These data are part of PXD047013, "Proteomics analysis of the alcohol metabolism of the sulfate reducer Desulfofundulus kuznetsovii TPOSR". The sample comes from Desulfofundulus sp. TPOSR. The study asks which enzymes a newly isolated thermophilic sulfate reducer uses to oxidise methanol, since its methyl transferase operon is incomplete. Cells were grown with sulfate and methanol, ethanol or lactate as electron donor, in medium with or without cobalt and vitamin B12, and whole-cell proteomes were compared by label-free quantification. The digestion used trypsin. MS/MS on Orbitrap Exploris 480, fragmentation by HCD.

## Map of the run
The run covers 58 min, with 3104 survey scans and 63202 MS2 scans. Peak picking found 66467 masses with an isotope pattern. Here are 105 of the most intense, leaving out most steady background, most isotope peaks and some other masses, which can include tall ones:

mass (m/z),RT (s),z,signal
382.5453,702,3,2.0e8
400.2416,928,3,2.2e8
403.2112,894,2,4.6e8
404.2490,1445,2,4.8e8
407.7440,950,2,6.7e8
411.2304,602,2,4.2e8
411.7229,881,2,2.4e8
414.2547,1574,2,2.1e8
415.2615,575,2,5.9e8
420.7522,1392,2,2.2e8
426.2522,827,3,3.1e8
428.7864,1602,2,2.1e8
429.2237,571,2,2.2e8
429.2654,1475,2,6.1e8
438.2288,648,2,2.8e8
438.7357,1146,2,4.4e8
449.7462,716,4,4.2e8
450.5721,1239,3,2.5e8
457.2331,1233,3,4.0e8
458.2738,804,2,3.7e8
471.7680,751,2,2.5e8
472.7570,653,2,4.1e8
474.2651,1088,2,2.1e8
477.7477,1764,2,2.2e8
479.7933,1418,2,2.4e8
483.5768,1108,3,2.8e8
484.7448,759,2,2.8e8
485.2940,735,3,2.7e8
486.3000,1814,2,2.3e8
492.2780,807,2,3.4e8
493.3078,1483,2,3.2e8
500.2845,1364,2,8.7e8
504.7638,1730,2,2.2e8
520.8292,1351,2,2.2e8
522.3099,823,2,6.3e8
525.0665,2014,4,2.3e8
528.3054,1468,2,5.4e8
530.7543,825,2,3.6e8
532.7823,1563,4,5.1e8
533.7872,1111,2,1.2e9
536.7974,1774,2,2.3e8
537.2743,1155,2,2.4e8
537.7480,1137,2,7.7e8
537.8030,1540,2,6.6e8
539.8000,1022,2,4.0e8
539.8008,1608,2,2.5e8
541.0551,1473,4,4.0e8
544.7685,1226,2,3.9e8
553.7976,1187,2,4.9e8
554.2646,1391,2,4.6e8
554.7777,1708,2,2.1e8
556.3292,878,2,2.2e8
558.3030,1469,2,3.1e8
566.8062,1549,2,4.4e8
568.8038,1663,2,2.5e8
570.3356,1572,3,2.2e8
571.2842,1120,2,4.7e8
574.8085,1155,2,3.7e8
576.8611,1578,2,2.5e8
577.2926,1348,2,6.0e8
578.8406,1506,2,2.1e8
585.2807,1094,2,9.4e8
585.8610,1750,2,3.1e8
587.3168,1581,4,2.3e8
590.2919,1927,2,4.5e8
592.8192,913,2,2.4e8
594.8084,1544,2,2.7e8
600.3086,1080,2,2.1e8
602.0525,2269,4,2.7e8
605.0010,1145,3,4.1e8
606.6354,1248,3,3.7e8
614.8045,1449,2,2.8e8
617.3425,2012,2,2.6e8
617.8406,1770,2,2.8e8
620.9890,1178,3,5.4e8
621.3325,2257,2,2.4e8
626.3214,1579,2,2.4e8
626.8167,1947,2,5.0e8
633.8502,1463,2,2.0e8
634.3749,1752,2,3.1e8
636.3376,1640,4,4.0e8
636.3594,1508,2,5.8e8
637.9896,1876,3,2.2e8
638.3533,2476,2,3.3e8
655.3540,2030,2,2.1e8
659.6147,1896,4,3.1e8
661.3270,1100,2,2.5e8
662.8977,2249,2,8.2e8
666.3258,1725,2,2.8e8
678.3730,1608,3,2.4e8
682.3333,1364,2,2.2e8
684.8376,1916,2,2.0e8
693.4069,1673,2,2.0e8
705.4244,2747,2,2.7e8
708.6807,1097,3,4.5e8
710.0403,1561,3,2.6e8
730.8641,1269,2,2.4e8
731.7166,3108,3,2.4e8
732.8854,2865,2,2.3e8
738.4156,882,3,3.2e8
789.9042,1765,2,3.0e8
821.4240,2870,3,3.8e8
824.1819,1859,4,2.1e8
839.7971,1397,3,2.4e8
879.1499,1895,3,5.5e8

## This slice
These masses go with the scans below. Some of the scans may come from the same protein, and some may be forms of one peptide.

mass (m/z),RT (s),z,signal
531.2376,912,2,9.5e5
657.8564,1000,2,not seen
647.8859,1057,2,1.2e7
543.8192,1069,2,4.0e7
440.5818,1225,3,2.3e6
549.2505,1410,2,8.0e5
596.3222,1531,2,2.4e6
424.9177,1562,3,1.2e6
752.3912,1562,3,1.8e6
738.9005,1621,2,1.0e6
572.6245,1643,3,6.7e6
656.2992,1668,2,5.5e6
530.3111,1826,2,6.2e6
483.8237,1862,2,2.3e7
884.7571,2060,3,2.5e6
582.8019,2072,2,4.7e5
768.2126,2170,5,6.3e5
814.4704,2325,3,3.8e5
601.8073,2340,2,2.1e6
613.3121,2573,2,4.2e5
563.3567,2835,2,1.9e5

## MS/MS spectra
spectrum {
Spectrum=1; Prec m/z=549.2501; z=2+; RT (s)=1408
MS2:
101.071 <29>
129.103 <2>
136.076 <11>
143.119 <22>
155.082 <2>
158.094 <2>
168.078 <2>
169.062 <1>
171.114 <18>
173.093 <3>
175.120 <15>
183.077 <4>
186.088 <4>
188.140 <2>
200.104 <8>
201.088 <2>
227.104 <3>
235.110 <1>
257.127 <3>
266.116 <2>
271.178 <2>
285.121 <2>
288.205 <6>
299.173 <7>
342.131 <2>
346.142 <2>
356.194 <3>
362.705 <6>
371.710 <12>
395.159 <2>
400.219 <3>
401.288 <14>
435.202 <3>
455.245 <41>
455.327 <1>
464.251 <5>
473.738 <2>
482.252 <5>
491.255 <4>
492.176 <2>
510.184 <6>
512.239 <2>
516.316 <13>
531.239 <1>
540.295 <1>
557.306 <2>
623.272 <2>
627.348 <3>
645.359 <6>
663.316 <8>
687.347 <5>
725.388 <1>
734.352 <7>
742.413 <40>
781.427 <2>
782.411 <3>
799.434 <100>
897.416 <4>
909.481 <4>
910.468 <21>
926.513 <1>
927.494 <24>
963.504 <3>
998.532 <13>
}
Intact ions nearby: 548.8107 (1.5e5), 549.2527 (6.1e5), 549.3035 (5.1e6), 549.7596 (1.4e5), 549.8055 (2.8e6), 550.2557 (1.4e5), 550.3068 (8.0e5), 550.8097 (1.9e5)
Peaks accounted for:
- 175.120: y1 +R
- 435.202: y3 +ME
- 663.316: y5 +LD
- 734.352: y6 +A
- 897.416: y7 +Y
- 201.088: b2 +EA
- 158.094: y1-NH3
- 183.077: b2-H2O
- 346.142: b3-H2O
- 173.093: a2
- 136.076: imm. Y
Sequences that fit:
1. EAYALDMER | 0.80
Protein: DNA-directed DNA polymerase (SAMN02745219_01380, A0A1M6F6J7, Desulfofundulus thermosubterraneus), if the peptide is right
Likely also present: VAQGPEDLIR, 2+, precursor 549.30. Ions: b2 171.114, y2 288.205, b3 299.173, b4 356.194, y3 401.288, y4 516.316, y5 645.359, y6 742.413, y7 799.434, y8 927.494, y9 998.532

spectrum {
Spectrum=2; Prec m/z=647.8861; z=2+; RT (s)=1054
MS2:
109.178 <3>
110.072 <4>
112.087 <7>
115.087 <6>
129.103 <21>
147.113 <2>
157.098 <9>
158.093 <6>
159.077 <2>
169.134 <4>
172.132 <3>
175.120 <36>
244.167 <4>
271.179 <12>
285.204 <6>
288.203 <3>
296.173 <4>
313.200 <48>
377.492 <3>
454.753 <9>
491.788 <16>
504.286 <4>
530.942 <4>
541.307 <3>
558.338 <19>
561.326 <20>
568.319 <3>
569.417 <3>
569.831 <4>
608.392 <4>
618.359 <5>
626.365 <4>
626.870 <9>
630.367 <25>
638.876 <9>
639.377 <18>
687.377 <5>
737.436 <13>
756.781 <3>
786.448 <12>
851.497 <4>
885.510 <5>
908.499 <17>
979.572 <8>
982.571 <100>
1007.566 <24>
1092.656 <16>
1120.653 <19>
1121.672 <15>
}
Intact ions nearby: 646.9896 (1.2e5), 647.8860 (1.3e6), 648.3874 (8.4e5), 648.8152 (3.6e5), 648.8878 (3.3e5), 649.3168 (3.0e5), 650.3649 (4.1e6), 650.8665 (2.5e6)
Peaks accounted for:
- 175.120: y1 +R
- 288.203: y2 +I
- 558.338: y5 +NGV
- 687.377: y6 +E
- 786.448: y7 +V
- 885.510: y8 +V
- 982.571: y9 +P
- 491.788: y9 2+
- 157.098: b2 +GV
- 313.200: b3 +R
- 608.392: b6 +PVV
- 737.436: b7 +E
- 908.499: b9 +NG
- 454.753: b9 2+
- 1007.566: b10 +V
- 504.286: b10 2+
- 1120.653: b11 +I
- 158.093: y1-NH3
- 271.179: y2-NH3
- 541.307: y5-NH3
- 561.326: y10-NH3 2+
- 296.173: b3-NH3
- 129.103: a2
- 285.204: a3
- 979.572: a10
- 1092.656: a11
- 638.876: p-H2O 2+
- 639.377: p-NH3 2+
- 112.087: imm. R-NH3
Sequences that fit:
1. GVRPVVENGVIR | 0.40
2. GVRPVVENGIVR | 0.35
These differ by one swap of neighbours.

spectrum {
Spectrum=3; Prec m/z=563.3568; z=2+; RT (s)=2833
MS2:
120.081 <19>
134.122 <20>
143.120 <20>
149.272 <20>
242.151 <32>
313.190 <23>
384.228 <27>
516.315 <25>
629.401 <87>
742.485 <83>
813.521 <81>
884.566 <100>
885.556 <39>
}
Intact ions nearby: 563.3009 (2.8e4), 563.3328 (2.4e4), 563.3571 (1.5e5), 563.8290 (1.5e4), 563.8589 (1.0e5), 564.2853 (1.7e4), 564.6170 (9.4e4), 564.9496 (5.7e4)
Peaks accounted for:
- 516.315: y4
- 629.401: y5 +L
- 742.485: y6 +I
- 813.521: y7 +A
- 884.566: y8 +A
- 242.151: b3 +AGI
- 313.190: b4 +A
- 384.228: b5 +A
Sequences that fit:
1. AGIAAILEVLR | 0.99
Protein: Peptidase T-like protein (SAMN02745219_02233, A0A1M6I7I3, Desulfofundulus thermosubterraneus)

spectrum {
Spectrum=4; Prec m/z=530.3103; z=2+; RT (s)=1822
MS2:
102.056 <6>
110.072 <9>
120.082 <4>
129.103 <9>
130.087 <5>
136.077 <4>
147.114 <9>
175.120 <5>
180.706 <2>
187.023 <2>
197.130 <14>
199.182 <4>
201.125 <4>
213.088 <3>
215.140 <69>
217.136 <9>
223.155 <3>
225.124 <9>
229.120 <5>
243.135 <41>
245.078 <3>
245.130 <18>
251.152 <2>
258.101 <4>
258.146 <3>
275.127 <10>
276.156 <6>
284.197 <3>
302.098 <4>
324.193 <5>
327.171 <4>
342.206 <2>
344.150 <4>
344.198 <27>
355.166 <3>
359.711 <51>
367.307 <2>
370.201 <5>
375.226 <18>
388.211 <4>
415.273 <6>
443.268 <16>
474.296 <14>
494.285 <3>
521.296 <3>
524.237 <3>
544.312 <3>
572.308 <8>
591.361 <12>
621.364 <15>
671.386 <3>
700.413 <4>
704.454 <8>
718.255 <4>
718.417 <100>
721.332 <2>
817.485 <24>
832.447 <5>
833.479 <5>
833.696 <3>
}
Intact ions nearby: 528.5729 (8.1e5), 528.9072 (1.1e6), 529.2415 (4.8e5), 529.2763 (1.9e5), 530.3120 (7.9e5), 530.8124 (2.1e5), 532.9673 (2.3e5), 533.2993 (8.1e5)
Peaks accounted for:
- 147.114: y1 +K
- 276.156: y2 +E
- 375.226: y3 +V
- 474.296: y4 +V
- 621.364: y5 +F
- 718.417: y6 +P
- 359.711: y6 2+
- 817.485: y7 +V
- 243.135: b2 +EI
- 342.206: b3 +V
- 129.103: y1-H2O
- 130.087: y1-NH3
- 258.146: y2-H2O
- 700.413: y6-H2O
- 225.124: b2-H2O
- 324.193: b3-H2O
- 102.056: a1
- 215.140: a2
- 197.130: VP internal
- 201.125: VE-CO internal
- 217.136: PF-CO internal
- 229.120: VE internal
- 245.130: PF internal
- 344.198: VPF internal
- 443.268: VPFV internal
- 572.308: PFVVE internal
- 120.082: imm. F
Sequences that fit:
1. EIVPFVVEK | 0.99
Protein: Nicotinamidase/pyrazinamidase (SAMN02745219_00961, A0A1M6DL03, Desulfofundulus thermosubterraneus)

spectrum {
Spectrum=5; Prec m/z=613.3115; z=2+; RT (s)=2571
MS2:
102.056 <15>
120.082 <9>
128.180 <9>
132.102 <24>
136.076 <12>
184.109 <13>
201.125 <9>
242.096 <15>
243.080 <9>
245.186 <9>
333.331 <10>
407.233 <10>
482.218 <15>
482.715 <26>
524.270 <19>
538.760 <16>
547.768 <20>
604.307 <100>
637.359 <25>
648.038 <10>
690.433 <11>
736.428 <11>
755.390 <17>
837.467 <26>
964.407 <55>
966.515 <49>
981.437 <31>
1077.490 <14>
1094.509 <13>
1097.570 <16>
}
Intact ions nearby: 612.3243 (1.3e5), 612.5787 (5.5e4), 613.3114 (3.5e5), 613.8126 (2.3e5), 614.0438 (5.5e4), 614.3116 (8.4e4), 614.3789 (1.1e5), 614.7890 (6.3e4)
Peaks accounted for:
- 132.102: y1 +I
- 245.186: y2 +I
- 524.270: y5 +GAE[Cation:Na]
- 637.359: y6 +L
- 736.428: y7 +V
- 837.467: y8 +T
- 966.515: y9 +E
- 1097.570: y10 +M
- 981.437: b9
- 1094.509: b10 +I
- 242.096: b2-H2O
- 243.080: b2-NH3
- 964.407: b9-NH3
- 1077.490: b10-NH3
- 604.307: p-H2O 2+
- 201.125: TV internal
- 102.056: imm. E
Sequences that fit:
1. QMETVLGAEII and a sodium ion in place of a proton (+21.982 Da), position not fixed by the fragments | 0.90
Protein: Nicotinamidase/pyrazinamidase (SAMN02745219_00961, A0A1M6DL03, Desulfofundulus thermosubterraneus)

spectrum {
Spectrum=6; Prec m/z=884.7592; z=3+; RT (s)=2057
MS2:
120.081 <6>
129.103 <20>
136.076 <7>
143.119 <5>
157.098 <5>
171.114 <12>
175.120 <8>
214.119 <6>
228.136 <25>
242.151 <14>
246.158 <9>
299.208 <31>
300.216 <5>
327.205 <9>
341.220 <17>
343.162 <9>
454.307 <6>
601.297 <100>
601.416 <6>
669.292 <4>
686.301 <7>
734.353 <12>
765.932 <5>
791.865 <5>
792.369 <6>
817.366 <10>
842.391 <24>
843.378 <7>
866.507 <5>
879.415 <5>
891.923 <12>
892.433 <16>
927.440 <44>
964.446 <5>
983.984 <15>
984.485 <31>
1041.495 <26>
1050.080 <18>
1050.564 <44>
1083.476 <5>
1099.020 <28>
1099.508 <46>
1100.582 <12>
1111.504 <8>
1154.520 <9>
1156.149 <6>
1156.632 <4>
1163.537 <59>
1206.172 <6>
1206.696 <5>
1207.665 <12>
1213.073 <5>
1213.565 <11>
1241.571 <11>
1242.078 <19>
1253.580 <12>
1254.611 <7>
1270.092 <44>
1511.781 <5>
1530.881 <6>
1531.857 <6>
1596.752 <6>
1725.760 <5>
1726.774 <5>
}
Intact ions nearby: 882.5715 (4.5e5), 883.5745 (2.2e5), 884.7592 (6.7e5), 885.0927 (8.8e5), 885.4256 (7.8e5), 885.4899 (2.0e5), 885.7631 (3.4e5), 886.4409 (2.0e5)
Peaks accounted for: nothing assigned
Sequences that fit: not identified

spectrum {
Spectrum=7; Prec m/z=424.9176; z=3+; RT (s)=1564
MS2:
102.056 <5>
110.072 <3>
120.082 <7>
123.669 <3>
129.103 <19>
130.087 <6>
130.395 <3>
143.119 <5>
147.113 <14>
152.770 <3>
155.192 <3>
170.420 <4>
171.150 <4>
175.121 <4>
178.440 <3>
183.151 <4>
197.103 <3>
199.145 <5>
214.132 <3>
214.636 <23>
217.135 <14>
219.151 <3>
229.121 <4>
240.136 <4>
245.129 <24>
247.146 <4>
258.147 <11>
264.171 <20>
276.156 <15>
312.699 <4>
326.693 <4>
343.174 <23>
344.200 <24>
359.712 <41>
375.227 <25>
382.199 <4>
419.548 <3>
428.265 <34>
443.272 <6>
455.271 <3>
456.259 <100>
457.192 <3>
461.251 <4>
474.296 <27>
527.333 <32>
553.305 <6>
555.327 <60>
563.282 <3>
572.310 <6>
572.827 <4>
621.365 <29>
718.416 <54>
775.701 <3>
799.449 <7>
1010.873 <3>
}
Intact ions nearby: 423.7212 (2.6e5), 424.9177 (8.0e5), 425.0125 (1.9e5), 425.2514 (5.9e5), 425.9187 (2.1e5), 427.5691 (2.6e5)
Compared with scan 4, the neutral mass is about 213.12 Da heavier. Shared peaks include that scan's y1, y2, y3, y4, y5, y6 and y6 2+. Moved by the same mass: scan 4's b2 to 456.259 (b4 here), b3 to 555.327 (b5 here).
Peaks accounted for:
- 147.113: y1 +K
- 276.156: y2 +E
- 375.227: y3 +V
- 474.296: y4 +V
- 621.365: y5 +F
- 718.416: y6 +P
- 359.712: y6 2+
- 214.132: b2 +GR
- 343.174: b3 +E
- 456.259: b4 +I
- 555.327: b5 +V
- 326.693: b6 2+ +P
- 799.449: b7 +F
- 129.103: y1-H2O
- 130.087: y1-NH3
- 258.147: y2-H2O
- 197.103: b2-NH3
- 428.265: a4
- 527.333: a5
- 171.150: VV-CO internal
- 199.145: VV internal
- 217.135: PF-CO internal
- 219.151: FV-CO internal
- 229.121: VE internal
- 245.129: PF internal
- 247.146: FV internal
- 344.200: VPF internal
- 572.310: PFVVE internal
- 102.056: imm. E
- 120.082: imm. F
Sequences that fit:
1. GREIVPFVVEK | 0.99
Protein: Nicotinamidase/pyrazinamidase (SAMN02745219_00961, A0A1M6DL03, Desulfofundulus thermosubterraneus)

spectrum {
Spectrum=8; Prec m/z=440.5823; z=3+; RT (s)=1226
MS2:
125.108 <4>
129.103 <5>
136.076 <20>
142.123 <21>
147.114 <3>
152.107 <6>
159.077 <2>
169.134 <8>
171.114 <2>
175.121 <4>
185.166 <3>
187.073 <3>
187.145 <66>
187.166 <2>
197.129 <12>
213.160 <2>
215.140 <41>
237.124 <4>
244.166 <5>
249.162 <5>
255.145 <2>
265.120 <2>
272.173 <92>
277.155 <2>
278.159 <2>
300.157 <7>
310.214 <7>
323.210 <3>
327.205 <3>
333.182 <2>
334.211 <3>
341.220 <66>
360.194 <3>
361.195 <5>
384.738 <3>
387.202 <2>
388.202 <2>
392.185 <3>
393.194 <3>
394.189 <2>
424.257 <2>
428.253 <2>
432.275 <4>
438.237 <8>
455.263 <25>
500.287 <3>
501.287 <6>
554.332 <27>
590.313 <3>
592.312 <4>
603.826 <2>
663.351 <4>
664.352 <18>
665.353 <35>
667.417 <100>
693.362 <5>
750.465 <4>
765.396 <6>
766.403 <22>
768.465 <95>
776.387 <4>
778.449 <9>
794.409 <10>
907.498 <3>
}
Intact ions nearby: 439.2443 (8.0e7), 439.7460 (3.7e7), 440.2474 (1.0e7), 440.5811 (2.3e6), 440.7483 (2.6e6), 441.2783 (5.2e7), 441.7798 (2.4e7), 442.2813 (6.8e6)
Peaks accounted for:
- 147.114: y1 +K
- 592.312: y5
- 693.362: y6 +T
- 794.409: y7 +T
- 907.498: y8 +I
- 603.826: y11 2+ +GEL
- 171.114: b2 +IG
- 300.157: b3 +E
- 129.103: y1-H2O
Sequences that fit:
1. IGELITTGEMKK | 0.90
Protein: DNA-directed DNA polymerase (SAMN02745219_01380, A0A1M6F6J7, Desulfofundulus thermosubterraneus)
Likely also present: ITLVNPPK, 2+, precursor 441.28. Ions: b2 215.140, y2 244.166, y3 341.220, y4 455.263, y5 554.332, y6 667.417, y7 768.465

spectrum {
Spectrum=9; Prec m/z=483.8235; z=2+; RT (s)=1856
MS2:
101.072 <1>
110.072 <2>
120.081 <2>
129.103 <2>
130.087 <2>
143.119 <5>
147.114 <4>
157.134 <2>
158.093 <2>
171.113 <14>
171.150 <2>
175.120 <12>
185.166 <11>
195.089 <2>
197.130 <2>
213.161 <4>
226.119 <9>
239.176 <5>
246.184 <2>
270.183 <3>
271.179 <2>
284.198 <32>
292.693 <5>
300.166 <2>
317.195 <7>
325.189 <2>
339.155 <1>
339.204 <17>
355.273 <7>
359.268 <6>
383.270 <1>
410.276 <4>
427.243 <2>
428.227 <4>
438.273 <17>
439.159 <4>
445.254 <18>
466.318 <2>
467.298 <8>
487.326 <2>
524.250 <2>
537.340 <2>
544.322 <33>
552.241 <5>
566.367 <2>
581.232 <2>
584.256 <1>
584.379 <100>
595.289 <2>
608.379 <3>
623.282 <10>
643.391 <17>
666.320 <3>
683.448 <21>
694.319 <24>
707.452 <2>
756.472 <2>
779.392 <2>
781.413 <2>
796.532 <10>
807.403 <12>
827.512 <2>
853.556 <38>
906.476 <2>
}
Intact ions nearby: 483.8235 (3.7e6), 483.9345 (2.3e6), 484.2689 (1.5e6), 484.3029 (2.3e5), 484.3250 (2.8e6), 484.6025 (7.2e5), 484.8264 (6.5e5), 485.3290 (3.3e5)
Peaks accounted for:
- 147.114: y1 +K
- 246.184: y2 +V
- 359.268: y3 +L
- 487.326: y4 +Q
- 584.379: y5 +P
- 292.693: y5 2+
- 683.448: y6 +V
- 796.532: y7 +L
- 853.556: y8 +G
- 171.113: b2 +LG
- 284.198: b3 +L
- 383.270: b4 +V
- 608.379: b6 +PQ
- 129.103: y1-H2O
- 130.087: y1-NH3
- 143.119: a2
- 355.273: a4
- 185.166: LV-CO internal
- 197.130: VP internal
- 213.161: LV internal
- 226.119: PQ internal
- 270.183: GLV internal
- 325.189: VPQ internal
- 339.204: PQL internal
- 438.273: LVPQ internal
- 101.072: imm. Q
Sequences that fit:
1. LGLVPQLVK | 0.99
Protein: Peptidase T-like protein (SAMN02745219_02233, A0A1M6I7I3, Desulfofundulus thermosubterraneus)

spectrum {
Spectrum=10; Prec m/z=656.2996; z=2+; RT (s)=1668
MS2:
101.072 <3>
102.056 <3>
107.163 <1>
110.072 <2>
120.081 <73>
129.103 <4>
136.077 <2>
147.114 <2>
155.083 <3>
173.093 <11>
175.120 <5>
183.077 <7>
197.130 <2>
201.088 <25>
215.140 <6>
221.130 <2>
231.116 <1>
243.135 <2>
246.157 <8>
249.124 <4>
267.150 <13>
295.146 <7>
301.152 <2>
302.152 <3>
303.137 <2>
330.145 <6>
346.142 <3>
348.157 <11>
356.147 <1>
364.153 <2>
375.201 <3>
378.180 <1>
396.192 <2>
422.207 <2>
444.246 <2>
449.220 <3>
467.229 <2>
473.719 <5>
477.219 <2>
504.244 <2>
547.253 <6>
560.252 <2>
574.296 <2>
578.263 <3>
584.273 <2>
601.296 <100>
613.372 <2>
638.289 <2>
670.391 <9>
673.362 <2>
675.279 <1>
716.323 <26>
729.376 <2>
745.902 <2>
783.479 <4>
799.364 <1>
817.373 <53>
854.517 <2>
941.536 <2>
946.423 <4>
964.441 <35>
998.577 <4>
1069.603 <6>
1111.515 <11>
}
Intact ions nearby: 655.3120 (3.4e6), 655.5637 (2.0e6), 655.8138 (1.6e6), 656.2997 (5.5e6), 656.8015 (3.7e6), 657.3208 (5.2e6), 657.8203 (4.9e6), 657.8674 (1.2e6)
Peaks accounted for: nothing assigned
Sequences that fit: unassigned

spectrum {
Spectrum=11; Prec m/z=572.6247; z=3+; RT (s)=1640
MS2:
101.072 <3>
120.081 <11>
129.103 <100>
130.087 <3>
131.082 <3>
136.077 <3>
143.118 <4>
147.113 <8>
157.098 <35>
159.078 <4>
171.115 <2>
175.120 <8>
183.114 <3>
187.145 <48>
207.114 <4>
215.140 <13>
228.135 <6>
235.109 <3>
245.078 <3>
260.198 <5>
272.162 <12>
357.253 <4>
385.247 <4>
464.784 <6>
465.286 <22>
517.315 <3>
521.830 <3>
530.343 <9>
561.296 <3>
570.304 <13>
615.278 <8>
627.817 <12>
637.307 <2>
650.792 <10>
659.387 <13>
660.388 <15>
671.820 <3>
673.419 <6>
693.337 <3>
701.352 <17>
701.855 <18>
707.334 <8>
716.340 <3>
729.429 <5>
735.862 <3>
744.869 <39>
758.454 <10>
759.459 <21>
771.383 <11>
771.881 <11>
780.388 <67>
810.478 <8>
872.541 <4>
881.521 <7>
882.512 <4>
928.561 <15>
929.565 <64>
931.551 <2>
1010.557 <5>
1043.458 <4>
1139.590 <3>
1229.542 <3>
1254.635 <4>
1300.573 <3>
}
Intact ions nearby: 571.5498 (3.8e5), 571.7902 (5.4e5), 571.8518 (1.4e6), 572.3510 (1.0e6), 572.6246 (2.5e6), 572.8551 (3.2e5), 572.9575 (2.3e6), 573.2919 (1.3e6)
Peaks accounted for:
- 147.113: y1 +K
- 260.198: y2 +L
- 517.315: y4 +WA
- 673.419: y5 +R
- 810.478: y6 +H
- 881.521: y7 +A
- 1010.557: y8 +E
- 570.304: y9 2+ +E
- 1254.635: y10 +D
- 627.817: y10 2+
- 701.352: y11 2+ +F
- 744.869: y12 2+ +S
- 780.388: y13 2+ +A
- 157.098: b2 +GV
- 228.135: b3 +A
- 130.087: y1-NH3
- 561.296: y9-H2O 2+
- 735.862: y12-H2O 2+
- 771.383: y13-H2O 2+
- 771.881: y13-NH3 2+
- 129.103: a2
- 131.082: AS-CO internal
- 143.118: VA-CO internal
- 159.078: AS internal
- 171.115: VA internal
- 207.114: SF-CO internal
- 235.109: SF internal
- 245.078: DE internal
- 120.081: imm. F
- 701.855: y11 2+ isotope
Sequences that fit:
1. GVASFDEEAHRWALK | 0.99
Protein: Nicotinamidase/pyrazinamidase (SAMN02745219_00961, A0A1M6DL03, Desulfofundulus thermosubterraneus)

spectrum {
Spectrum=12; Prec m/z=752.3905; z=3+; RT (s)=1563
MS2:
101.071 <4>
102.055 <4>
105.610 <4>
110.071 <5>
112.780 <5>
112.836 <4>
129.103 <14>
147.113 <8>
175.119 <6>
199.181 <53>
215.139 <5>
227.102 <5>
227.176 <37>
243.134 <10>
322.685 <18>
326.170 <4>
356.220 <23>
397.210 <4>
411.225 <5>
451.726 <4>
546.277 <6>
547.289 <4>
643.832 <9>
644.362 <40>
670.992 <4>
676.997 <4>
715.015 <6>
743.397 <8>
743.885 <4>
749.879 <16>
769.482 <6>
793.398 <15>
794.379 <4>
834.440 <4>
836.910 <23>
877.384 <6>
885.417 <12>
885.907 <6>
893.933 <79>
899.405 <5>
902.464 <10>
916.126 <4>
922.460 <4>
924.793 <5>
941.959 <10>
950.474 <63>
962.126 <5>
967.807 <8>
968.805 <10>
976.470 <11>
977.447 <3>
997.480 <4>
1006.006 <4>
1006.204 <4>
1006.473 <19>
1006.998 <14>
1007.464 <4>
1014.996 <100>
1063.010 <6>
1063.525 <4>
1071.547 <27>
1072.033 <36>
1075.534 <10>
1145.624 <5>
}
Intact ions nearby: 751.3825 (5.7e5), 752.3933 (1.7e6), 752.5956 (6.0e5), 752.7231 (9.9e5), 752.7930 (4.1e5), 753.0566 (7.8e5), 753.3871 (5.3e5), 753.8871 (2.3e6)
Peaks accounted for:
- 175.119: y1 +R
- 546.277: y4 +HYA
- 902.464: y7 +LNE
- 451.726: y7 2+
- 643.832: y10 2+ +RLD
- 749.879: y12 2+ +PD
- 793.398: y13 2+ +S
- 836.910: y14 2+ +S
- 893.933: y15 2+ +N
- 950.474: y16 2+ +I
- 1014.996: y17 2+ +E
- 676.997: y17 3+
- 1071.547: y18 2+ +L
- 227.176: b2 +IL
- 356.220: b3 +E
- 885.417: y7-NH3
- 941.959: y16-NH3 2+
- 1006.006: y17-H2O 2+
- 1006.473: y17-NH3 2+
- 1063.010: y18-NH3 2+
- 199.181: a2
- 215.139: LE-CO internal
- 243.134: LE internal
- 102.055: imm. E
- 110.071: imm. H
Sequences that fit:
1. ILEINSSPDRLDLNEHYAR | 0.99
Protein: DNA-directed DNA polymerase (SAMN02745219_01380, A0A1M6F6J7, Desulfofundulus thermosubterraneus)

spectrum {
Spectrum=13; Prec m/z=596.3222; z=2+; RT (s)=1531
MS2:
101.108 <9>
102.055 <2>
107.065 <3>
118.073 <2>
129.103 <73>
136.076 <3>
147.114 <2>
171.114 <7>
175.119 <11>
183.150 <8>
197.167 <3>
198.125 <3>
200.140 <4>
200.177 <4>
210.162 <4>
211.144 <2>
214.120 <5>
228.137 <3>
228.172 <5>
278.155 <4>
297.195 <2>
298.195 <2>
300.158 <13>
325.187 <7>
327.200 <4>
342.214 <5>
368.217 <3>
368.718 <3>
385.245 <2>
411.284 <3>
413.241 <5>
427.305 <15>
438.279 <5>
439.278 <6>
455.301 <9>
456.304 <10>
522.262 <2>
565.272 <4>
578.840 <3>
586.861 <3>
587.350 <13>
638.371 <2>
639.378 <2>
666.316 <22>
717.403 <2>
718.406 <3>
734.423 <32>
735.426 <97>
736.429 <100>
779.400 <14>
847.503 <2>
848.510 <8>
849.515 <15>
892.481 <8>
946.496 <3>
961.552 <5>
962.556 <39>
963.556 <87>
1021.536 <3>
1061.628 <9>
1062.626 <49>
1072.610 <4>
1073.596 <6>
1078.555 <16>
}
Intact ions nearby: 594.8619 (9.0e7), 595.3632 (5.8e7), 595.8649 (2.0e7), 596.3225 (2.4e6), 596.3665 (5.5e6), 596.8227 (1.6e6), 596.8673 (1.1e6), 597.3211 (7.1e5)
Relative to scan 8, the neutral mass is about 128.10 Da lighter. The peaks in common include scan 8's b2, b3 and y1. Moved by the same mass: scan 8's y6 to 565.272 (y5 here), y7 to 666.316 (y6 here), y8 to 779.400 (y7 here).
Peaks accounted for:
- 147.114: y1 +K
- 278.155: y2 +M
- 565.272: y5 +TGE
- 666.316: y6 +T
- 779.400: y7 +I
- 892.481: y8 +L
- 1021.536: y9 +E
- 1078.555: y10 +G
- 171.114: b2 +IG
- 300.158: b3 +E
- 413.241: b4 +L
- 129.103: y1-H2O
- 385.245: a4
- 101.108: imm. K
- 102.055: imm. E
Sequences that fit:
1. IGELITTGEMK | 0.90
Protein: DNA-directed DNA polymerase (SAMN02745219_01380, A0A1M6F6J7, Desulfofundulus thermosubterraneus)
Likely also present: KVNIPSYLVR, 2+, precursor 594.86. Ions: y1 175.119, b2 228.172, b3 342.214, b4 455.301, y6 734.423, y8 961.552

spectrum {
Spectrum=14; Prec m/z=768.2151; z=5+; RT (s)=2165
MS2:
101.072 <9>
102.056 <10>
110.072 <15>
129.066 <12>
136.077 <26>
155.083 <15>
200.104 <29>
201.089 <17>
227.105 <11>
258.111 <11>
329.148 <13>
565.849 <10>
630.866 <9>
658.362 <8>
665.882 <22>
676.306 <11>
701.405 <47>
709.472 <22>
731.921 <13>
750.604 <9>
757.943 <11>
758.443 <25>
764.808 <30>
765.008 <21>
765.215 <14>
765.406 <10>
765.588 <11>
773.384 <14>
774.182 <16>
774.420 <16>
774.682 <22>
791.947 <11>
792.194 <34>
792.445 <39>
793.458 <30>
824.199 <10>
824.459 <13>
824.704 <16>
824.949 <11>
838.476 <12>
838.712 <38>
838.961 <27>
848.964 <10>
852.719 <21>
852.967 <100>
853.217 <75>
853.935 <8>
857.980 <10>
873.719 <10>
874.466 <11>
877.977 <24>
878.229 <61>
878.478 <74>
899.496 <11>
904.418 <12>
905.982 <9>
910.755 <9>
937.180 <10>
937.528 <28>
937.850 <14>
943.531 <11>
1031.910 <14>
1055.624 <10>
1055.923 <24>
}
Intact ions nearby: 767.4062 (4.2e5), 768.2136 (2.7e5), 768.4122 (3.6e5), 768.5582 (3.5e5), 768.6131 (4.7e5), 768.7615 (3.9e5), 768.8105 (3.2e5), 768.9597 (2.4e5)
Peaks accounted for:
- 658.362: y6
- 773.384: y7 +D
- 904.418: y8 +M
- 824.459: y15 2+
- 899.496: y25 3+
- 937.180: y26 3+ +I
- 1031.910: y29 3+ +GNL
- 129.066: b2 +AG
- 200.104: b3 +A
- 329.148: b4 +E
- 101.072: a2
- 764.808: p-NH3 5+
- 102.056: imm. E
- 110.072: imm. H
- 765.008: p-NH3 5+ isotope
- 765.215: p-NH3 5+ 2nd isotope
Sequences that fit:
1. AGAETGGEAGNLIATLPARGPERPLLLVAHMDTVEPGR | 0.75
Protein: Peptidase T-like protein (SAMN02745219_02233, A0A1M6I7I3, Desulfofundulus thermosubterraneus), if the peptide is right

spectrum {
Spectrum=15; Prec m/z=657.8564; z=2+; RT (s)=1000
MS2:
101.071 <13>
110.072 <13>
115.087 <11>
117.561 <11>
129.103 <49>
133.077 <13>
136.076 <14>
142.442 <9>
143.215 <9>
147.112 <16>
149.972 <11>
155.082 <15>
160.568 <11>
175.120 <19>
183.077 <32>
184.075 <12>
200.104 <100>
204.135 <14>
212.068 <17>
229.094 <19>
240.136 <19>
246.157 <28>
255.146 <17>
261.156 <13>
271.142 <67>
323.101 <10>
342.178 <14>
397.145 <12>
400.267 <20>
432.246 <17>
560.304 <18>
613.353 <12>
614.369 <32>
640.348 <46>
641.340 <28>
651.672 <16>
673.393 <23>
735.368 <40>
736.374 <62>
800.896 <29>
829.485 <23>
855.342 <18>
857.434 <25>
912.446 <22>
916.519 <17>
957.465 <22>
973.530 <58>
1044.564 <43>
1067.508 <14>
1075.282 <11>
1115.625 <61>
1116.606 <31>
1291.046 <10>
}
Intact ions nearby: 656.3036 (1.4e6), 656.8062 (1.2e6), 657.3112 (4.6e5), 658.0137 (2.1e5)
Peaks accounted for:
- 147.112: y1 +K
- 204.135: y2 +G
- 432.246: y4 +VE
- 560.304: y5 +Q
- 673.393: y6 +I
- 829.485: y8 +GV
- 916.519: y9 +S
- 973.530: y10 +G
- 1044.564: y11 +A
- 1115.625: y12 +A
- 200.104: b2 +AQ
- 271.142: b3 +A
- 342.178: b4 +A
- 129.103: y1-H2O
- 183.077: b2-NH3
- 101.071: imm. Q
Sequences that fit:
1. AQAAGSGVIQVEGK | 0.99
Protein: Citrate lyase subunit beta / citryl-CoA lyase (SAMN02745219_00139, A0A1M6AGQ1, Desulfofundulus thermosubterraneus)

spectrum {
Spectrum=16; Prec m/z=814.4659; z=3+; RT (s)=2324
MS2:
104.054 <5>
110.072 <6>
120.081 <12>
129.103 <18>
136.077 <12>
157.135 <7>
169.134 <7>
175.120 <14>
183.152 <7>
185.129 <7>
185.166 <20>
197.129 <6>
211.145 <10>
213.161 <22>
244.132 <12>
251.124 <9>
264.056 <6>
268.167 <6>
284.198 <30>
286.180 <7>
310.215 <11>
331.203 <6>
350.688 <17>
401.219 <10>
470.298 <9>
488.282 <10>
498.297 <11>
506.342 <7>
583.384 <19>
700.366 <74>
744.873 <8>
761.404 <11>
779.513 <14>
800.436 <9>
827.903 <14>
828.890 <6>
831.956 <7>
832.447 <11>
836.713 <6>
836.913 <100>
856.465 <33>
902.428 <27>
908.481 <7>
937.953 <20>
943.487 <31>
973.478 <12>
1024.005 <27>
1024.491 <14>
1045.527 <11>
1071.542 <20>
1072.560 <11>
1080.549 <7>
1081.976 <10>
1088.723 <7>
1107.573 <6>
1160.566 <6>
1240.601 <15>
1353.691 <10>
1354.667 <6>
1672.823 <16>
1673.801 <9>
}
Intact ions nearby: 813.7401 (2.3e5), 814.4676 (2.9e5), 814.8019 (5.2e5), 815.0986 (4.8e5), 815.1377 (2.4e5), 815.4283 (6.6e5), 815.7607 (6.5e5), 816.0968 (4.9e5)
Peaks accounted for:
- 175.120: y1 +R
- 488.282: y4 +EAI
- 700.366: y6 +PD
- 350.688: y6 2+
- 856.465: y8 +GV
- 943.487: y9 +S
- 1071.542: y11 +GA
- 284.198: b2 +IK[Acetyl]
- 244.132: SGV internal
- 268.167: VSV-H2O internal
- 286.180: VSV internal
- 310.215: VPL internal
- 110.072: imm. H
Sequences that fit:
1. IK[Acetyl]ELVSVPLVLHGASGVPDEAIR | 0.90
Protein: Fructose-bisphosphate aldolase, class II (SAMN02745219_02846, A0A1M6KCB1, Desulfofundulus thermosubterraneus)

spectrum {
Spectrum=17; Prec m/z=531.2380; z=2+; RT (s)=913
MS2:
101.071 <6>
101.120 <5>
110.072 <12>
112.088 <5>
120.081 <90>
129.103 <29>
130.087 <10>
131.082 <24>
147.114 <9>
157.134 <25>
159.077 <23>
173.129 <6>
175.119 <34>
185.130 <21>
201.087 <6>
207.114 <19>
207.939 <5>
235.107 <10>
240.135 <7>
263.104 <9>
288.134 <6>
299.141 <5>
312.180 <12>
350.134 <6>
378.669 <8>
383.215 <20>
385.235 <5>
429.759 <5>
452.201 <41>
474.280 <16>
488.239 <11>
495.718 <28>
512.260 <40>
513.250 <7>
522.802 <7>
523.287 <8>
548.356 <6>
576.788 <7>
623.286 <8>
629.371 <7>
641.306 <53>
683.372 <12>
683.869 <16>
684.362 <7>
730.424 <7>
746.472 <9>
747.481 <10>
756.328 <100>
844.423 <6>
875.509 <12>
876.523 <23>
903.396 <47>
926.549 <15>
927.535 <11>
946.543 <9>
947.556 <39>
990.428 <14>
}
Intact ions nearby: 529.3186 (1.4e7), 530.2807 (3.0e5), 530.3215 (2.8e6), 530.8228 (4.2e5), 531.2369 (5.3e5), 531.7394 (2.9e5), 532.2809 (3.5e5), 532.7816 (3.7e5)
Peaks accounted for:
- 175.119: y1 +R
- 312.180: y2 +H
- 383.215: y3 +A
- 512.260: y4 +E
- 641.306: y5 +E
- 756.328: y6 +D
- 378.669: y6 2+
- 903.396: y7 +F
- 452.201: y7 2+
- 990.428: y8 +S
- 495.718: y8 2+
- 159.077: b2 +AS
- 623.286: y5-H2O
- 288.134: b3-H2O
- 131.082: a2
- 201.087: EA internal
- 207.114: SF-CO internal
- 235.107: SF internal
- 263.104: FD internal
- 350.134: SFD internal
- 110.072: imm. H
- 112.088: imm. R-NH3
- 120.081: imm. F
Sequences that fit:
1. ASFDEEAHR | 0.99
Protein: Nicotinamidase/pyrazinamidase (SAMN02745219_00961, A0A1M6DL03, Desulfofundulus thermosubterraneus)

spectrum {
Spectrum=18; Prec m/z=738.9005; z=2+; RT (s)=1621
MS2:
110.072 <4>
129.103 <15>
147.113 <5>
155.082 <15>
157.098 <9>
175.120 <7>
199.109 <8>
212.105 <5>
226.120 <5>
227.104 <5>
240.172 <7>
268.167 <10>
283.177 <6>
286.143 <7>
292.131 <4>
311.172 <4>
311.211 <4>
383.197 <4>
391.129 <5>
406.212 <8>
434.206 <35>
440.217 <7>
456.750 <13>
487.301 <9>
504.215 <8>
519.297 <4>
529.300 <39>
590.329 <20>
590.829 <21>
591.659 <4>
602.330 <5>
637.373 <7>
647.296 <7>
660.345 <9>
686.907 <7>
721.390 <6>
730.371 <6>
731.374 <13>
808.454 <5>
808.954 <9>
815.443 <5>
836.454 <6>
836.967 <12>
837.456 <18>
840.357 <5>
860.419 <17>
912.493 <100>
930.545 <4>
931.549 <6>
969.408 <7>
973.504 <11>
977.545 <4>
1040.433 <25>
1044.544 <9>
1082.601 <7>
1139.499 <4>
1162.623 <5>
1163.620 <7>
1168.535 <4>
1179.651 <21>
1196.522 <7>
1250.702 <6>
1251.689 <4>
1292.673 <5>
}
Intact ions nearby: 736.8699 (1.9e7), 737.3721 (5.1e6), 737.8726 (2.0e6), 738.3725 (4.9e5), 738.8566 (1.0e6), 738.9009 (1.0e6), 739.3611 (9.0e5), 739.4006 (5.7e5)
Peaks accounted for:
- 175.120: y1 +R
- 487.301: y5
- 602.330: y6 +D
- 815.443: y8 +NV
- 912.493: y9 +P
- 456.750: y9 2+
- 1082.601: y11 +GL
- 1179.651: y12 +P
- 590.329: y12 2+
- 1250.702: y13 +A
- 227.104: b2 +EP
- 1162.623: y12-NH3
- 434.206: b5-H2O
- 199.109: a2
- 226.120: APG internal
- 268.167: PGL internal
- 311.172: PNV internal
- 590.829: y12 2+ isotope
- 1163.620: y12-NH3 isotope
Sequences that fit:
1. EPAPGLPNVDVAAAR | 0.99
Protein: Respiratory nitrate reductase, gamma subunit (SAMN02745219_00878, A0A1M6DAA5, Desulfofundulus thermosubterraneus)
Likely also present: LGDM[Oxidation]ALEAMPGVEK, 2+, precursor 738.86. Ions: y1 147.113, b3 286.143, b5 504.215, y5 529.300, y6 660.345, y7 731.374, y8 860.419, y9 973.504, y10 1044.544

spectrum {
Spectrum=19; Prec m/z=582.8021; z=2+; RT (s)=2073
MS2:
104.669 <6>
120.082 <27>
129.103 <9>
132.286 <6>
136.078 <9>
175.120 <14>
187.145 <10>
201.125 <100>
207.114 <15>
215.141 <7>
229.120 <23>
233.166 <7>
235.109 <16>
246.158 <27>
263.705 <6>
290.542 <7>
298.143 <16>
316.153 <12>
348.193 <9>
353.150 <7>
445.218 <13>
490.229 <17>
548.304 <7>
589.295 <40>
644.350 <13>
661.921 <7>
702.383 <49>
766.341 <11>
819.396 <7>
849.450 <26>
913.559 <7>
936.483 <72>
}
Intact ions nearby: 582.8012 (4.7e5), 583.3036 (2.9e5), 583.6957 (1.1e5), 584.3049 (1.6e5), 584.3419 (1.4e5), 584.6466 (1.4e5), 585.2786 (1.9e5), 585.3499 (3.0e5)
Peaks accounted for:
- 175.120: y1 +R
- 246.158: y2 +A
- 490.229: y4 +ED
- 589.295: y5 +V
- 702.383: y6 +L
- 849.450: y7 +F
- 936.483: y8 +S
- 229.120: b2 +DI
- 316.153: b3 +S
- 298.143: b3-H2O
- 201.125: a2
- 207.114: SF-CO internal
- 235.109: SF internal
- 348.193: ISF internal
- 120.082: imm. F
Sequences that fit:
1. DISFLVEDAR | 0.99
Protein: Citrate lyase subunit beta / citryl-CoA lyase (SAMN02745219_00139, A0A1M6AGQ1, Desulfofundulus thermosubterraneus)

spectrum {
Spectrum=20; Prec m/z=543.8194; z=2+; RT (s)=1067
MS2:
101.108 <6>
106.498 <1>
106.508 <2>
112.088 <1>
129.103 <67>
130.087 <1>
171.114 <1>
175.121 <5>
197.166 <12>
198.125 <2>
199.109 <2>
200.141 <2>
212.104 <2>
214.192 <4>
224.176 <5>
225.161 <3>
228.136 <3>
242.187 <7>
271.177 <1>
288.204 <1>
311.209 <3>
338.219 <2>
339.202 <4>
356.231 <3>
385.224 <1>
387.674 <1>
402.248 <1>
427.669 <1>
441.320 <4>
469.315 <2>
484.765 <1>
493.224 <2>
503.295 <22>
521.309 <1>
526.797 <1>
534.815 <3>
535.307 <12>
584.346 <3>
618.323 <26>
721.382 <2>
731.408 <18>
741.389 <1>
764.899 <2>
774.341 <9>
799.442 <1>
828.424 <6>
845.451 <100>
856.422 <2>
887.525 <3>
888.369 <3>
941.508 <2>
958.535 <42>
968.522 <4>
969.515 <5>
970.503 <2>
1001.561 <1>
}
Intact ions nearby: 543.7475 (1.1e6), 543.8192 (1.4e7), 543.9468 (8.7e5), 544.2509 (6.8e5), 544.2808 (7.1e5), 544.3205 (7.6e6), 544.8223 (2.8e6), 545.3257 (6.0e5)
Peaks accounted for:
- 175.121: y1 +R
- 288.204: y2 +I
- 402.248: y3 +N
- 503.295: y4 +T
- 618.323: y5 +D
- 731.408: y6 +I
- 845.451: y7 +N
- 958.535: y8 +I
- 242.187: b2 +KI
- 356.231: b3 +N
- 469.315: b4 +I
- 584.346: b5 +D
- 799.442: b7 +TN
- 271.177: y2-NH3
- 385.224: y3-NH3
- 828.424: y7-NH3
- 941.508: y8-NH3
- 224.176: b2-H2O
- 225.161: b2-NH3
- 338.219: b3-H2O
- 339.202: b3-NH3
- 101.108: a1
- 214.192: a2
- 441.320: a4
- 534.815: p-H2O 2+
- 535.307: p-NH3 2+
- 200.141: IN-CO internal
- 228.136: IN internal
- 112.088: imm. R-NH3
Sequences that fit:
1. KINIDTNIR | 0.99
Protein: Fructose-bisphosphate aldolase, class II (SAMN02745219_02846, A0A1M6KCB1, Desulfofundulus thermosubterraneus)

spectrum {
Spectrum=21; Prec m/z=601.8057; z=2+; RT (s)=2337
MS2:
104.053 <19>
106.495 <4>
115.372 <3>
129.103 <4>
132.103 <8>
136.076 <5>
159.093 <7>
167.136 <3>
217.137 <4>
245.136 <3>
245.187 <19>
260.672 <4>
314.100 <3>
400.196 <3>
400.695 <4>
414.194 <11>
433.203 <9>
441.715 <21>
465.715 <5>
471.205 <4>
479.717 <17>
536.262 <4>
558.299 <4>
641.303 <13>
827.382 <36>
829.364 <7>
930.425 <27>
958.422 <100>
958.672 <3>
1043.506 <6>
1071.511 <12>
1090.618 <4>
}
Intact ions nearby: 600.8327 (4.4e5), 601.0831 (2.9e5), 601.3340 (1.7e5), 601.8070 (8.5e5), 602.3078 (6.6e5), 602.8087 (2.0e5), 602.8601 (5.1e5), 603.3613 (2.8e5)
Compared with scan 5, the neutral mass is about 23.01 Da lighter. The peaks in common include that scan's y1 and y2. Moved by the same mass: that scan's b9 to 958.422, b10 to 1071.511.
Peaks accounted for:
- 132.103: y1 +I
- 245.187: y2 +I
- 958.422: b9
- 1071.511: b10 +I
- 930.425: a9
- 1043.506: a10
- 104.053: imm. M
Sequences that fit:
1. [Gln->pyro-Glu]-QM[Oxidation]ETVLGAEII | 0.90
Protein: Nicotinamidase/pyrazinamidase (SAMN02745219_00961, A0A1M6DL03, Desulfofundulus thermosubterraneus)

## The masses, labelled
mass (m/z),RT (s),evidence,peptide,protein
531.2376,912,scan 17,ASFDEEAHR,Nicotinamidase/pyrazinamidase (A0A1M6DL03)
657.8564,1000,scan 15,AQAAGSGVIQVEGK,Citrate lyase subunit beta / citryl-CoA lyase (A0A1M6AGQ1)
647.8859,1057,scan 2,GVRPVVENGVIR (only a guess),-
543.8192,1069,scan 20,KINIDTNIR,"Fructose-bisphosphate aldolase, class II (A0A1M6KCB1)"
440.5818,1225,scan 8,IGELITTGEMKK,DNA-directed DNA polymerase (A0A1M6F6J7)
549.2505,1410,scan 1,EAYALDMER (uncertain),"DNA-directed DNA polymerase (A0A1M6F6J7), if the peptide is right"
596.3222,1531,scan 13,IGELITTGEMK,DNA-directed DNA polymerase (A0A1M6F6J7)
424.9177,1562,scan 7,GREIVPFVVEK,Nicotinamidase/pyrazinamidase (A0A1M6DL03)
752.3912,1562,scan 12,ILEINSSPDRLDLNEHYAR,DNA-directed DNA polymerase (A0A1M6F6J7)
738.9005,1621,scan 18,EPAPGLPNVDVAAAR,"Respiratory nitrate reductase, gamma subunit (A0A1M6DAA5)"
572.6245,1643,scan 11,GVASFDEEAHRWALK,Nicotinamidase/pyrazinamidase (A0A1M6DL03)
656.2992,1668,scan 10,unknown,-
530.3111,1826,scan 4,EIVPFVVEK,Nicotinamidase/pyrazinamidase (A0A1M6DL03)
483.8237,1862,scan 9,LGLVPQLVK,Peptidase T-like protein (A0A1M6I7I3)
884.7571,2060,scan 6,unknown,-
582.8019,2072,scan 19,DISFLVEDAR,Citrate lyase subunit beta / citryl-CoA lyase (A0A1M6AGQ1)
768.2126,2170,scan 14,AGAETGGEAGNLIATLPARGPERPLLLVAHMDTVEPGR (uncertain),"Peptidase T-like protein (A0A1M6I7I3), if the peptide is right"
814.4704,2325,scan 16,IK[Acetyl]ELVSVPLVLHGASGVPDEAIR,"Fructose-bisphosphate aldolase, class II (A0A1M6KCB1)"
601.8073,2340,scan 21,[Gln->pyro-Glu]-QM[Oxidation]ETVLGAEII,Nicotinamidase/pyrazinamidase (A0A1M6DL03)
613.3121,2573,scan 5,QMETVLGAEII + a sodium ion in place of a proton (+21.982 Da) (site open),Nicotinamidase/pyrazinamidase (A0A1M6DL03)
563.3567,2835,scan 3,AGIAAILEVLR,Peptidase T-like protein (A0A1M6I7I3)

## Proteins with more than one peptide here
- Scans 3 and 9: 2 peptides of Peptidase T-like protein (SAMN02745219_02233, A0A1M6I7I3, Desulfofundulus thermosubterraneus). These scans cover residues 109-119 and 308-316 of its 371 residues. Scan 14 may belong here too.
- Scans 4, 5, 7, 11, 17 and 21: 5 peptides of Nicotinamidase/pyrazinamidase (SAMN02745219_00961, A0A1M6DL03, Desulfofundulus thermosubterraneus). These scans cover residues 28-38 and 152-177 of its 177 residues.
- Scans 8, 12 and 13: 3 peptides of DNA-directed DNA polymerase (SAMN02745219_01380, A0A1M6F6J7, Desulfofundulus thermosubterraneus). These scans cover residues 67-78 and 516-534 of its 593 residues. Scan 1 may belong here too.
- Scans 15 and 19: 2 peptides of Citrate lyase subunit beta / citryl-CoA lyase (SAMN02745219_00139, A0A1M6AGQ1, Desulfofundulus thermosubterraneus). These scans cover residues 198-207 and 252-265 of its 287 residues.
- Scans 16 and 20: 2 peptides of Fructose-bisphosphate aldolase, class II (SAMN02745219_02846, A0A1M6KCB1, Desulfofundulus thermosubterraneus). These scans cover residues 197-219 and 228-236 of its 286 residues.